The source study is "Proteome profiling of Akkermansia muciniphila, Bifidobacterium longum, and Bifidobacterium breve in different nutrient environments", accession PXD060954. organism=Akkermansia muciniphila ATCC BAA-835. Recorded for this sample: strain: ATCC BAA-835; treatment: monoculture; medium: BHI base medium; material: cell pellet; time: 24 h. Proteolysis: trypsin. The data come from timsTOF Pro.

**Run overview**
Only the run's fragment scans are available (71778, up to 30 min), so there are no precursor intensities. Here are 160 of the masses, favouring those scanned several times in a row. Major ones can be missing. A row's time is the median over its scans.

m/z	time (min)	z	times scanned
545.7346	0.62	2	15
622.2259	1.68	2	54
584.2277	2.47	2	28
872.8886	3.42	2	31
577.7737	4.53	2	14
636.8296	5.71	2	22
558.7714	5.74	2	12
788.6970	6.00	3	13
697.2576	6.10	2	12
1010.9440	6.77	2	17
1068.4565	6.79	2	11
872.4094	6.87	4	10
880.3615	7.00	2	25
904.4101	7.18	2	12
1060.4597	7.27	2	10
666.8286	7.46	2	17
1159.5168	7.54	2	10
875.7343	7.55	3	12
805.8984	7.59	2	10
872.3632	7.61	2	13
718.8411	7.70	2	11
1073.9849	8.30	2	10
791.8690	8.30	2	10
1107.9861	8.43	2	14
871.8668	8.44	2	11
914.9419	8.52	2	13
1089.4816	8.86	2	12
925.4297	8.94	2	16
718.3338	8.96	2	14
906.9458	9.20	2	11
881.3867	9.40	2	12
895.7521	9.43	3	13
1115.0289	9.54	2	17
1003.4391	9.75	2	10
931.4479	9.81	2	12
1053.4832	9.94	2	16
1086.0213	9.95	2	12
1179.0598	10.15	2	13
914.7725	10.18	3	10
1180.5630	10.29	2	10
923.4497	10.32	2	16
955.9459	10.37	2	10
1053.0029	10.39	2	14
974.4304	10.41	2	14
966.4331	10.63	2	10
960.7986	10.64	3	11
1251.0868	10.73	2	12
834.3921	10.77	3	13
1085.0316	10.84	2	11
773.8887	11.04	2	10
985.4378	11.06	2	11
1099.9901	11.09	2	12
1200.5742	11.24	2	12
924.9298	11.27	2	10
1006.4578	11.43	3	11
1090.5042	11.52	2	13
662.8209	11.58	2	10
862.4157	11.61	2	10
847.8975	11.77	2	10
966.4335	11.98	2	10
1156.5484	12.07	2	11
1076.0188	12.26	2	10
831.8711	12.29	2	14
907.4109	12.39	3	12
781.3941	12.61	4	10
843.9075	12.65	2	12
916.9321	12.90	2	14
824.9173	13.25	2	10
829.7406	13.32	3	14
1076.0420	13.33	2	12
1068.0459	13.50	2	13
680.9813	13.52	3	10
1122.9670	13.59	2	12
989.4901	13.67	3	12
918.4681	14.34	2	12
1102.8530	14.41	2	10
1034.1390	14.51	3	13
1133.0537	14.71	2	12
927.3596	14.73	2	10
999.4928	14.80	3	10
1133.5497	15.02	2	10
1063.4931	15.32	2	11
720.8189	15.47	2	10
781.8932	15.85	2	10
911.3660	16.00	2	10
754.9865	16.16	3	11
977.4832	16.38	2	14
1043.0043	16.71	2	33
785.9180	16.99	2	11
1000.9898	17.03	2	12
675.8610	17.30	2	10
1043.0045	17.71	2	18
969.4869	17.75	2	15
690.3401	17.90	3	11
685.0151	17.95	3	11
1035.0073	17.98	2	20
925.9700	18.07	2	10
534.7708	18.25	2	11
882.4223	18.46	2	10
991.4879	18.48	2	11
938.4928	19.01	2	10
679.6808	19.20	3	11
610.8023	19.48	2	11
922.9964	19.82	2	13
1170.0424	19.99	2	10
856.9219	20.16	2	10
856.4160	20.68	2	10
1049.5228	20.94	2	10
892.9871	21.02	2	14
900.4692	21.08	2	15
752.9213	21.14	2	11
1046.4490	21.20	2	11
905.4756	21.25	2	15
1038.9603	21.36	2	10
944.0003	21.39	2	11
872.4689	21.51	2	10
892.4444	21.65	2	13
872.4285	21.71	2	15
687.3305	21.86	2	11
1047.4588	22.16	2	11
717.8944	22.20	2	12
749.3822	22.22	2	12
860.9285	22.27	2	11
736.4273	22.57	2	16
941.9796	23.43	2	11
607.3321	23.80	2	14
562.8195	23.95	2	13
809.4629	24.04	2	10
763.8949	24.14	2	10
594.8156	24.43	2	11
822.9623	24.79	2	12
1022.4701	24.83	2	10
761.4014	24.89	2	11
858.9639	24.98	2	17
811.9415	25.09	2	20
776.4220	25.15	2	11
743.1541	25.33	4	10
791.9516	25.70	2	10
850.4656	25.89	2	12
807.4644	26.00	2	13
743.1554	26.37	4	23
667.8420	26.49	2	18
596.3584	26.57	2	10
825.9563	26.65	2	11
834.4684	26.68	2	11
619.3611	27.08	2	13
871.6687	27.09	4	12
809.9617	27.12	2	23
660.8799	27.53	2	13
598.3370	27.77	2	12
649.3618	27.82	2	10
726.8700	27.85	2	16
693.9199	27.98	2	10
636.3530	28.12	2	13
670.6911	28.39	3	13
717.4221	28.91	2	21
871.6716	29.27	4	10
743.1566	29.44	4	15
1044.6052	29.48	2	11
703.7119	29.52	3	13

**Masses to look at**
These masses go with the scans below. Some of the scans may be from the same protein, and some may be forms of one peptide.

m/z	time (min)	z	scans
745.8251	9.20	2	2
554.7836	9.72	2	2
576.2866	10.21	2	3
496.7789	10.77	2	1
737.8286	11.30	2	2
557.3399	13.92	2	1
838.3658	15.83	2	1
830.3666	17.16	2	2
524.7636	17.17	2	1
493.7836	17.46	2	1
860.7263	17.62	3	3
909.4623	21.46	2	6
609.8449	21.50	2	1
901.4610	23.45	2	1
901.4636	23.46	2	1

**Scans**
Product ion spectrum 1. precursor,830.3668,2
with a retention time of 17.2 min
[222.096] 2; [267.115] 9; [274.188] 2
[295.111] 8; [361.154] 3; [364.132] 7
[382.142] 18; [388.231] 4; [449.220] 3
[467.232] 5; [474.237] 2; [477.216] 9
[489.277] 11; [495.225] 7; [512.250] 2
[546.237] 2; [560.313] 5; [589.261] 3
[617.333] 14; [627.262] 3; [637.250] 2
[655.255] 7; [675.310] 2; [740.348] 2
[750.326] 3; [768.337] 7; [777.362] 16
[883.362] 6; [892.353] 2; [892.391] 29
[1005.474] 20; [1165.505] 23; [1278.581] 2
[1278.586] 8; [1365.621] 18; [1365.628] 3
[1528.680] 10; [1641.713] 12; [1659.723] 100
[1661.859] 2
Proposed sequence: MYSLC(+57.02)LDC(+57.02)GATNVR (almost certain, 99%)
From: L-fuculokinase (fucK, B2UN37)
Annotated peaks:
y2	274.188
y3	388.231
y4	489.277
y5	560.313
y6	617.333
y7	777.362
y8	892.391
y9	1005.474
y10	1165.505
y11	1278.586
y12	1365.628
y13	1528.680
b2	295.111
b3	382.142
b4	495.225
b5	655.255
b6	768.337
b7	883.362
b3-H2O	364.132
b4-H2O	477.216
b5-H2O	637.250
b6-H2O	750.326
a2	267.115
a4	467.232
a5	627.262
a6	740.348
prec	1659.723
int SLC(+57.02)	361.154
int SLC(+57.02)L	474.237

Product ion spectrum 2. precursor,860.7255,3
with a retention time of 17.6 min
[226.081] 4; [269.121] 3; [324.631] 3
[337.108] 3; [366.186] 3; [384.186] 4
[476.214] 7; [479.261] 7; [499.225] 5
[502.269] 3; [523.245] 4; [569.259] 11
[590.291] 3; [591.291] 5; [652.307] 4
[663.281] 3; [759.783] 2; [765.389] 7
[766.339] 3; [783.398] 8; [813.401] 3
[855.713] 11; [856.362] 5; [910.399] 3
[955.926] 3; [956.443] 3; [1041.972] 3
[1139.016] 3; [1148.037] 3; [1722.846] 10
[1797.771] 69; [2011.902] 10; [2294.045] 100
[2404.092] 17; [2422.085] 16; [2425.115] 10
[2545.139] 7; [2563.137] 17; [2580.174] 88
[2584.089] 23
Proposed sequence: ASQPNATLPGEENPEFHVWDADR (highly likely, 90%)
From: L-fuculokinase (fucK, B2UN37)
Annotated peaks:
y4	476.214
y8^2	523.245
y15	1797.771
y16^2	955.926
y17	2011.902
y18^2	1041.972
y20	2294.045
y21	2422.085
b4	384.186
b6	569.259
b8	783.398
b17^2	910.399
y20-NH3^2	1139.016
y21-H2O	2404.092
b3-H2O	269.121
b7-H2O	652.307
b8-H2O	765.389
prec	2580.174

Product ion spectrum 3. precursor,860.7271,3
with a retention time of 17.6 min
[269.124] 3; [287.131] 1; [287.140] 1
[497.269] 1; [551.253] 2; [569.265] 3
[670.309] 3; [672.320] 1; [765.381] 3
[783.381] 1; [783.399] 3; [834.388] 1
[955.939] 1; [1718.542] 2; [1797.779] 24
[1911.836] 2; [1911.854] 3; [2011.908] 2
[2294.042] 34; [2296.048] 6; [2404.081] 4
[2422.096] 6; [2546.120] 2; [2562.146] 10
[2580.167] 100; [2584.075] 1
Same precursor as scan 2 and at about the same time. The peaks in common include scan 2's b6, b8, y15, y16^2, y17, y20 and y21.
Proposed sequence: ASQPNATLPGEENPEFHVWDADR (about even, 60%)
From: L-fuculokinase (fucK, B2UN37), if the peptide is right
Annotated peaks:
y15	1797.779
y16^2	955.939
y17	2011.908
y20	2294.042
y21	2422.096
b3	287.131
b6	569.265
b7	670.309
b8	783.399
y21-H2O	2404.081
b3-H2O	269.124
b6-H2O	551.253
b8-H2O	765.381
prec	2580.167
int PNATL	497.269

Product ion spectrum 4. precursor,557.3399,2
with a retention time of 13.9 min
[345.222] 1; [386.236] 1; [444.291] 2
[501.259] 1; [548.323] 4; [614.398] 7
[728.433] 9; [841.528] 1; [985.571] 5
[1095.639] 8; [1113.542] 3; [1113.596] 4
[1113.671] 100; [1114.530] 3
Proposed sequence: KGSINGLVLGR (almost certain, 99%)
From: L-fuculokinase (fucK, B2UN37)
Annotated peaks:
y3	345.222
y4	444.291
y6	614.398
y7	728.433
y8	841.528
y10	985.571
b4	386.236
prec-H2O^2	548.323
prec	1113.671

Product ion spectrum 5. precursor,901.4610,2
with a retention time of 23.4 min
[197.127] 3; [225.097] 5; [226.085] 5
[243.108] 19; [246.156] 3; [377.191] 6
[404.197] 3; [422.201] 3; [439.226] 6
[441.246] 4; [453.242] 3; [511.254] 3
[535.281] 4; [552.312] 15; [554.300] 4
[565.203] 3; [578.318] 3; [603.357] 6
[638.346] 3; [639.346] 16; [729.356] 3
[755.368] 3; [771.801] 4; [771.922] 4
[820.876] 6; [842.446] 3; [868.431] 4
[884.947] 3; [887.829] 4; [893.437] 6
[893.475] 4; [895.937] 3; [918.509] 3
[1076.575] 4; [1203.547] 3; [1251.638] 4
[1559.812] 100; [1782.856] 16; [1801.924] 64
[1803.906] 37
Proposed sequence: NQPVLSSGTWEILMAR (almost certain, 99%)
From: L-fuculokinase (fucK, B2UN37)
Annotated peaks:
y2	246.156
y3	377.191
y5	603.357
y9	1076.575
y14	1559.812
b2	243.108
b4	439.226
b5	552.312
b6	639.346
b2-H2O	225.097
b2-NH3	226.085
b4-NH3	422.201
b5-NH3	535.281
prec	1801.924
int PV	197.127

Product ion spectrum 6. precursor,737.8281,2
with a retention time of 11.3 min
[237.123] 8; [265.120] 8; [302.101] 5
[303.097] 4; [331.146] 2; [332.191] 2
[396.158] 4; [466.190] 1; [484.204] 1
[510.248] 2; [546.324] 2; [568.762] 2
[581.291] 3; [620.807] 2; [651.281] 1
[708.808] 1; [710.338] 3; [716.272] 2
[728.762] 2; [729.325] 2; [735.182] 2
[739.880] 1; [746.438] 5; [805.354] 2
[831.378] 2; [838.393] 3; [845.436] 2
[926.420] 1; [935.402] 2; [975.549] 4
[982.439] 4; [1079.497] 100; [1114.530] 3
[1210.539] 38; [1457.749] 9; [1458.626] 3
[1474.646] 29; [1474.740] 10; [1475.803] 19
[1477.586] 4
Proposed sequence: TYMPGSQEAAYEK (almost certain, 99%)
From: L-fuculokinase (fucK, B2UN37)
Annotated peaks:
y5	581.291
y6	710.338
y7	838.393
y9	982.439
y10	1079.497
y11	1210.539
b2	265.120
b3	396.158
a2	237.123
prec	1474.646
Another precursor seems to contribute: TVDNATQTVTIANK [z=2] - y3 332.191, y5 546.324, y7 746.438, b8 831.378, y9 975.549

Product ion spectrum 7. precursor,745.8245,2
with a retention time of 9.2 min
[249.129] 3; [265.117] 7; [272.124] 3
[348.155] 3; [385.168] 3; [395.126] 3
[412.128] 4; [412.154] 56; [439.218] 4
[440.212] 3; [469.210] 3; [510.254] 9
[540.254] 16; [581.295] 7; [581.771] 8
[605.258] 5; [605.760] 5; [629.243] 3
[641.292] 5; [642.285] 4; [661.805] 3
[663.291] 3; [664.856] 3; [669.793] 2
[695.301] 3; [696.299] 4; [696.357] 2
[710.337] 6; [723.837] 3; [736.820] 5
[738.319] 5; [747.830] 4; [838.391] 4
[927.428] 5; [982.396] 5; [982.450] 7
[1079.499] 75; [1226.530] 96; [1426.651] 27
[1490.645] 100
Against scan 6, this peptide measures about 15.99 Da heavier. The peaks in common include that scan's b2, y5, y6, y7, y9 and y10. Moved by the same mass: that scan's b3 to 412.154, y11 to 1226.530.
Proposed sequence: TYM(+15.99)PGSQEAAYEK (almost certain, 99%)
From: L-fuculokinase (fucK, B2UN37)
Annotated peaks:
y3	439.218
y4	510.254
y5	581.295
y6	710.337
y7	838.391
y9	982.450
y10	1079.499
y10^2	540.254
y11	1226.530
y12^2	695.301
b2	265.117
b3	412.154
y11-NH3^2	605.258
b3-CH4SO	348.155
prec-H2O^2	736.820
prec	1490.645
int EAA	272.124
y11-NH3^2 M+1	605.760

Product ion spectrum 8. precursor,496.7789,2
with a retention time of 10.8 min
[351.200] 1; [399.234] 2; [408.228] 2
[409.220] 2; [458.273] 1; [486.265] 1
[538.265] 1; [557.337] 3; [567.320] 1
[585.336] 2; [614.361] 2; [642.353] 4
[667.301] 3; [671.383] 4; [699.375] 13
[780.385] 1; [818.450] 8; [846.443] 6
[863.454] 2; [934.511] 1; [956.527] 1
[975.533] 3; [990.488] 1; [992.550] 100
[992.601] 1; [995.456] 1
Proposed sequence: RLESVGGFK (almost certain, 99%)
From: L-fuculokinase (fucK, B2UN37)
Annotated peaks:
y3	351.200
y4	408.228
b3	399.234
b4	486.265
b5	585.336
b6	642.353
b7	699.375
b8	846.443
b5-H2O	567.320
a4	458.273
a5	557.337
a6	614.361
a7	671.383
a8	818.450
prec	992.550

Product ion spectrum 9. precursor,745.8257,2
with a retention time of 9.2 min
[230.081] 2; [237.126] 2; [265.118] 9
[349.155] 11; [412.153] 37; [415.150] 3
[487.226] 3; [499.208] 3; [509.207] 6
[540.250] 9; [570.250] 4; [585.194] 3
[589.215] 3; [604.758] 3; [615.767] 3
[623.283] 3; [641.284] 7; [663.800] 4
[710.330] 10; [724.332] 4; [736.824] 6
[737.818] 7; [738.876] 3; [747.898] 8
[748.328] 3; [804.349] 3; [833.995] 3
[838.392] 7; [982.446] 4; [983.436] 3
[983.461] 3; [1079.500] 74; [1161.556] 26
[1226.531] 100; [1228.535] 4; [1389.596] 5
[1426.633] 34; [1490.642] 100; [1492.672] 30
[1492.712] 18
The same precursor as scan 7 and at about the same time. Shared peaks include that scan's b2, b3, y6, y7, y9, y10, y10^2 and y11.
Proposed sequence: TYM(+15.99)PGSQEAAYEK (almost certain, 99%)
From: L-fuculokinase (fucK, B2UN37)
Annotated peaks:
y6	710.330
y7	838.392
y9	982.446
y10	1079.500
y10^2	540.250
y11	1226.531
y12	1389.596
b2	265.118
b3	412.153
b4	509.207
a2	237.126
prec-H2O^2	736.824
prec	1490.642
int PGSQEA	570.250

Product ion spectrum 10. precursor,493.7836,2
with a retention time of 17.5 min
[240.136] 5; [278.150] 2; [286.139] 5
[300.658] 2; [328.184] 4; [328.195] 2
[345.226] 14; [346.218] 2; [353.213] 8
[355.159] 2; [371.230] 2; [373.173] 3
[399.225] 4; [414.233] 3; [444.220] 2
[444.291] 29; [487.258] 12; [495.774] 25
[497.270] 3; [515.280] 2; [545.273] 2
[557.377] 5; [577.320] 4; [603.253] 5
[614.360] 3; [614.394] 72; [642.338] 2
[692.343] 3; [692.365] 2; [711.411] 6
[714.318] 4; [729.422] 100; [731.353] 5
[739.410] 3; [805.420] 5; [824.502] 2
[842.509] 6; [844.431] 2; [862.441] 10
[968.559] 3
Against scan 4, the neutral mass is about 127.11 Da lighter. The peaks in common include scan 4's y3, y4 and y6.
Proposed sequence: GSIN(+0.98)GLVLGR (almost certain, 99%)
From: L-fuculokinase (fucK, B2UN37)
Annotated peaks:
y3	345.226
y4	444.291
y5	557.377
y6	614.394
y7	729.422
y8	842.509
b4	373.173
b7	642.338
y3-NH3	328.195
b3-H2O	240.136
b4-H2O	355.159
int IN(+0.98)G	286.139
int IN(+0.98)GL	399.225

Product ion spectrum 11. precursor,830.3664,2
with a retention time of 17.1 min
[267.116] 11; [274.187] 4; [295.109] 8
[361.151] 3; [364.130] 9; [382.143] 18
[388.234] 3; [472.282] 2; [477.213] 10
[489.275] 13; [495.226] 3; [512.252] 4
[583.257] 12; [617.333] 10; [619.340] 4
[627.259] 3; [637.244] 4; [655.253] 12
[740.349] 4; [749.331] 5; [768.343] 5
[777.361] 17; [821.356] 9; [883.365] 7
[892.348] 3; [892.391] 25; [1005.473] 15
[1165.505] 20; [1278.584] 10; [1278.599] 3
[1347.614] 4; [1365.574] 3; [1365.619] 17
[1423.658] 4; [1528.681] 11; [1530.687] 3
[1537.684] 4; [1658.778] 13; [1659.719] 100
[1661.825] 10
The same precursor as scan 1 and at about the same time. Recurring here: scan 1's y6, y7, y8, y9, y10, y11, y12 and y13.
Proposed sequence: MYSLC(+57.02)LDC(+57.02)GATNVR (almost certain, 99%)
From: L-fuculokinase (fucK, B2UN37)
Annotated peaks:
y2	274.187
y3	388.234
y4	489.275
y6	617.333
y7	777.361
y8	892.391
y9	1005.473
y10	1165.505
y10^2	583.257
y11	1278.599
y12	1365.619
y13	1528.681
b2	295.109
b3	382.143
b4	495.226
b5	655.253
b6	768.343
b7	883.365
y12-H2O	1347.614
b3-H2O	364.130
b4-H2O	477.213
b5-H2O	637.244
a2	267.116
a5	627.259
a6	740.349
prec-H2O^2	821.356
prec	1659.719
int SLC(+57.02)	361.151

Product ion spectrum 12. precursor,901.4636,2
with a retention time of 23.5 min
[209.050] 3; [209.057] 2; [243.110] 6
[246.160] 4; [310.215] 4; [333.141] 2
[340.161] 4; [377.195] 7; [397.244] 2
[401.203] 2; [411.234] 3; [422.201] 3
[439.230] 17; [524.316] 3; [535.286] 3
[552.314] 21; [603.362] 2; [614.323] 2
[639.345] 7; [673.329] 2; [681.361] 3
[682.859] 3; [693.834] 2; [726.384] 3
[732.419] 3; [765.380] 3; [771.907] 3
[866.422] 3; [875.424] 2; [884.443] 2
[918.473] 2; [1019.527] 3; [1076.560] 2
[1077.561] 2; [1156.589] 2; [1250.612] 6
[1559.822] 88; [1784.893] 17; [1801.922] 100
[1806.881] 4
Same precursor as scan 5 and at about the same time. The peaks in common include that scan's b4, b5, b6, y2, y3, y5, y9 and y14.
Proposed sequence: NQPVLSSGTWEILMAR (almost certain, 99%)
From: L-fuculokinase (fucK, B2UN37)
Annotated peaks:
y2	246.160
y3	377.195
y5	603.362
y6	732.419
y7	918.473
y8	1019.527
y9	1076.560
y11	1250.612
y14	1559.822
b2	243.110
b3	340.161
b4	439.230
b5	552.314
b6	639.345
b7	726.384
b9	884.443
y14-NH3^2	771.907
b4-NH3	422.201
b5-NH3	535.286
b8-H2O	765.380
b9-H2O	866.422
a4	411.234
a5	524.316
prec	1801.922
int PVL	310.215
int SSGT	333.141
int PVLS	397.244
y9 M+1	1077.561

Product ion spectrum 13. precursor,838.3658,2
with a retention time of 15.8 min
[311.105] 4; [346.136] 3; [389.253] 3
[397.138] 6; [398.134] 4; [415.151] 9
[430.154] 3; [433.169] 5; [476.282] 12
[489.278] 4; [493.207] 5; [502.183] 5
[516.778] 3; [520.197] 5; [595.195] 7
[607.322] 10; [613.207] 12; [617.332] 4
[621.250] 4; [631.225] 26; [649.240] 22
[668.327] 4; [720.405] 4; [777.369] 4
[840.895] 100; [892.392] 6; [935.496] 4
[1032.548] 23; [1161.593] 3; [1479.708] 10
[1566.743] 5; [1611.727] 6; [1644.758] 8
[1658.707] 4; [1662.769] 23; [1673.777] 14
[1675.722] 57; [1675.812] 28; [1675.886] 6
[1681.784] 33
Against scan 1, this peptide measures about 16.00 Da heavier. The peaks in common include scan 1's y4, y6, y7 and y8. Shifted by that mass: that scan's b2 to 311.105, b3 to 398.134.
Proposed sequence: M(+15.99)YSLC(+57.02)LDC(+57.02)GATNVR (highly likely, 90%)
From: L-fuculokinase (fucK, B2UN37)
Annotated peaks:
y4	489.278
y6	617.332
y7	777.369
y8	892.392
b2	311.105
b3	398.134
b4-H2O	493.207
prec	1675.722

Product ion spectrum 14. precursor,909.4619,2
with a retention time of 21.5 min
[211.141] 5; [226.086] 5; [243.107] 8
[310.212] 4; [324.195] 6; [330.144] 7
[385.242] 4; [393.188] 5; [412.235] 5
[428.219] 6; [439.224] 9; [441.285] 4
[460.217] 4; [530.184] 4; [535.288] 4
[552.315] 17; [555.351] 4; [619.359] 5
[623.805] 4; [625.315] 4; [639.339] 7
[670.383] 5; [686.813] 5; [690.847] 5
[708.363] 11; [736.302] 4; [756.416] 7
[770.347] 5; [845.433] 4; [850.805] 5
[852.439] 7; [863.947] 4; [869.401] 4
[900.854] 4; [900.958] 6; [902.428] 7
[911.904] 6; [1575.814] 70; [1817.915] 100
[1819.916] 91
Against scan 12, the neutral mass is about 16.00 Da heavier. Shared peaks include scan 12's b2, b4, b5 and b6. Moved by the same mass: that scan's y3 to 393.188, y5 to 619.359, y14 to 1575.814.
Proposed sequence: NQPVLSSGTWEILM(+15.99)AR (highly likely, 90%)
From: L-fuculokinase (fucK, B2UN37)
Annotated peaks:
y3	393.188
y5	619.359
y14	1575.814
y15^2	852.439
b2	243.107
b4	439.224
b5	552.315
b6	639.339
b2-NH3	226.086
b5-NH3	535.288
b7-H2O	708.363
prec-NH3^2	900.958
prec	1817.915
int PVL	310.212

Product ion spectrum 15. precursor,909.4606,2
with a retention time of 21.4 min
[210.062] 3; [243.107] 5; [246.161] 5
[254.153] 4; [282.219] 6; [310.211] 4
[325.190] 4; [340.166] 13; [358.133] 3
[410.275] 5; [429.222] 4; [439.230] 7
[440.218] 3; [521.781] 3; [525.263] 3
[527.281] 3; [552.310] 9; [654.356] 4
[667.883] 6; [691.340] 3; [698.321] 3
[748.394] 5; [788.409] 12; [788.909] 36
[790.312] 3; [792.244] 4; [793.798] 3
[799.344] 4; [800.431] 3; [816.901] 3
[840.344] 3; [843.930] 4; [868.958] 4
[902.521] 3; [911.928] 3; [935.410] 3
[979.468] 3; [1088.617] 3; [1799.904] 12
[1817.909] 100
Same precursor as scan 14 and at about the same time. Shared peaks include scan 14's b2, b4 and b5.
Proposed sequence: NQPVLSSGTWEILM(+15.99)AR (highly likely, 90%)
From: L-fuculokinase (fucK, B2UN37)
Annotated peaks:
y6	748.394
y14^2	788.409
b2	243.107
b4	439.230
b5	552.310
y15-NH3^2	843.930
prec	1817.909

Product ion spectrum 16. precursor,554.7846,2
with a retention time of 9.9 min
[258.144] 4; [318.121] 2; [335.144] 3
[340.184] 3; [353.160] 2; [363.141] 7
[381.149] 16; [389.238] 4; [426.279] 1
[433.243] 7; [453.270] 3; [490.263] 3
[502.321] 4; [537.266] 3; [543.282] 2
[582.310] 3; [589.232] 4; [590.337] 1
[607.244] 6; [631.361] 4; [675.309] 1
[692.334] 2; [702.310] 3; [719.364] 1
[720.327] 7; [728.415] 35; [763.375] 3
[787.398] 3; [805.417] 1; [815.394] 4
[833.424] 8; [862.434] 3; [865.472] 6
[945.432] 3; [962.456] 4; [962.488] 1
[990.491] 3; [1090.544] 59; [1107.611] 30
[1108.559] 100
Proposed sequence: ENHPELLEK (almost certain, 99%)
From: L-fuculokinase (fucK, B2UN37)
Annotated peaks:
y3	389.238
y4	502.321
y5	631.361
y6	728.415
y7	865.472
y7^2	433.243
y8^2	490.263
b3	381.149
b5	607.244
b6	720.327
b8	962.456
y2-H2O	258.144
y8-NH3	962.488
b3-H2O	363.141
b5-H2O	589.232
b6-H2O	702.310
b7-H2O	815.394
b8-NH3	945.432
a6	692.334
prec	1108.559
int PEL	340.184
int PELL	453.270
int PELLE	582.310

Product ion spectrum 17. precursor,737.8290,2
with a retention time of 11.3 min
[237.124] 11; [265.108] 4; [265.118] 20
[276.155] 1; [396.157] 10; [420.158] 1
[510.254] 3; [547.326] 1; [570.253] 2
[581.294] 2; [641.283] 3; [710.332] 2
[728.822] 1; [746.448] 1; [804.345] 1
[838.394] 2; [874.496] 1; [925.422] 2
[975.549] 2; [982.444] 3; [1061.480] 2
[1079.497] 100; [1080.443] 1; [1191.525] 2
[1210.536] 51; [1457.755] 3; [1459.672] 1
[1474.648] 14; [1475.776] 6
Same precursor as scan 6 and at about the same time. Recurring here: scan 6's b2, b3, y5, y6, y7, y9, y10 and y11.
Proposed sequence: TYMPGSQEAAYEK (almost certain, 99%)
From: L-fuculokinase (fucK, B2UN37)
Annotated peaks:
y2	276.155
y4	510.254
y5	581.294
y6	710.332
y7	838.394
y8	925.422
y9	982.444
y10	1079.497
y11	1210.536
b2	265.118
b3	396.157
y10-H2O	1061.480
a2	237.124
prec-H2O^2	728.822
prec	1474.648
int PGSQEA	570.253

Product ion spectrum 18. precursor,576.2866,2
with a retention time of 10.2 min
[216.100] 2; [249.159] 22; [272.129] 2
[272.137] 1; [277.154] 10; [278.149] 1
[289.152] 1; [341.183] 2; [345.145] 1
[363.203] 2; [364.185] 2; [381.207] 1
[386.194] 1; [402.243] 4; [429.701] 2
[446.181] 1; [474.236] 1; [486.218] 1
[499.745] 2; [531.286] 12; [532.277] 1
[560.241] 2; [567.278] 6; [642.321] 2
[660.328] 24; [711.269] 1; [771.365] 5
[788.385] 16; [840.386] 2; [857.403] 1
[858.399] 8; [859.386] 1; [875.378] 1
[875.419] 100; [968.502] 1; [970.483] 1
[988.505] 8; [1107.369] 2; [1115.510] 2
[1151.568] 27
Proposed sequence: YISQEELNR (almost certain, 99%)
From: L-fuculokinase (fucK, B2UN37)
Annotated peaks:
y3	402.243
y4	531.286
y5	660.328
y6	788.385
y7	875.419
y8	988.505
b2	277.154
b3	364.185
y2-NH3	272.137
y5-H2O	642.321
y6-NH3	771.365
y7-H2O	857.403
y7-NH3	858.399
y7-NH3^2	429.701
y8-H2O	970.483
b4-H2O	474.236
a2	249.159
prec-H2O^2	567.278
prec	1151.568
int EELN	486.218

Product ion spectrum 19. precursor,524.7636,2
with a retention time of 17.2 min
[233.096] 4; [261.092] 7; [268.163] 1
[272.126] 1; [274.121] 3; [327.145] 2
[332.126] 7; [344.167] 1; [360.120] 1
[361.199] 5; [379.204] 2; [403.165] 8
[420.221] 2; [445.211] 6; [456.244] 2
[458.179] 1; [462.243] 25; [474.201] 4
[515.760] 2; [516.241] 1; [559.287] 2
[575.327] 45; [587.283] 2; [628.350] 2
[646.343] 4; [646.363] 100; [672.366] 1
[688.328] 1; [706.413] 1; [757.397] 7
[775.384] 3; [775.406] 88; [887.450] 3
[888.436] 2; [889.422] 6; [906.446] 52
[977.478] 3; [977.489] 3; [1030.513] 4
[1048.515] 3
Proposed sequence: AAMEALTWR (almost certain, 99%)
From: L-fuculokinase (fucK, B2UN37)
Annotated peaks:
y2	361.199
y3	462.243
y4	575.327
y5	646.363
y6	775.406
y7	906.446
y8	977.489
b3	274.121
b4	403.165
b5	474.201
b6	587.283
b7	688.328
y2-NH3	344.167
y5-H2O	628.350
y6-H2O	757.397
y6-H2O^2	379.204
y7-H2O	888.436
y7-NH3	889.422
a6	559.287
prec-H2O^2	515.760
prec	1048.515
int AME	332.126
int MEAL	445.211

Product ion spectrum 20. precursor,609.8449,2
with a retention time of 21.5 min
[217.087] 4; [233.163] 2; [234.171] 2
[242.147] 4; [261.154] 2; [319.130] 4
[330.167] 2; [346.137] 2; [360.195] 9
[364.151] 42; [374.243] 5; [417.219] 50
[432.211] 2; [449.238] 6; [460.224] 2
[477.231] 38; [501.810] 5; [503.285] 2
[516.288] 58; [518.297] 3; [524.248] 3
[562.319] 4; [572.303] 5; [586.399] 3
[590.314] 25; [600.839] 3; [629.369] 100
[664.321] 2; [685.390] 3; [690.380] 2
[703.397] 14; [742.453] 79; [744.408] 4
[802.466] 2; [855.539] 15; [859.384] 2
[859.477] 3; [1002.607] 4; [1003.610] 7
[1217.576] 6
Proposed sequence: SEFLILVGGGAR (almost certain, 99%)
From: L-fuculokinase (fucK, B2UN37)
Annotated peaks:
y4	360.195
y5	417.219
y6	516.288
y7	629.369
y8	742.453
y9	855.539
y10	1002.607
y10^2	501.810
b3	364.151
b4	477.231
b5	590.314
b6	703.397
b7	802.466
b8	859.477
b3-H2O	346.137
b5-H2O	572.303
b6-H2O	685.390
a4	449.238
a5	562.319
prec-H2O^2	600.839
int FLI	374.243
int EFLI	503.285

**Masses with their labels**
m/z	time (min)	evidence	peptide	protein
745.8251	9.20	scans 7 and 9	TYM(+15.99)PGSQEAAYEK	fucK
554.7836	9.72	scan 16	ENHPELLEK	fucK
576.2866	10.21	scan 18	YISQEELNR	fucK
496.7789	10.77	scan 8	RLESVGGFK	fucK
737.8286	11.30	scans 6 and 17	TYMPGSQEAAYEK	fucK
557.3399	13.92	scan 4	KGSINGLVLGR	fucK
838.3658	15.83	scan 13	M(+15.99)YSLC(+57.02)LDC(+57.02)GATNVR	fucK
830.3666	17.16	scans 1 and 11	MYSLC(+57.02)LDC(+57.02)GATNVR	fucK
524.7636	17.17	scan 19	AAMEALTWR	fucK
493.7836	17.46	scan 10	GSIN(+0.98)GLVLGR	fucK
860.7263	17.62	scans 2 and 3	ASQPNATLPGEENPEFHVWDADR	fucK
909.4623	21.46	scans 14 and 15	NQPVLSSGTWEILM(+15.99)AR	fucK
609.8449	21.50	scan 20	SEFLILVGGGAR	fucK
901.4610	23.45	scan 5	NQPVLSSGTWEILMAR	fucK
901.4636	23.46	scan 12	NQPVLSSGTWEILMAR	fucK

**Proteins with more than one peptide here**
- Scans 1, 2, 4, 5, 6, 7, 8, 9, 10, 11, 12, 13, 14, 15, 16, 17, 18, 19 and 20: 11 peptides of L-fuculokinase (fucK, B2UN37). These scans cover residues 1-14, 28-50, 114-122, 142-150, 254-269, 350-360, 368-376, 383-403 and 459-471 of its 474 residues. Scan 3 may belong here too.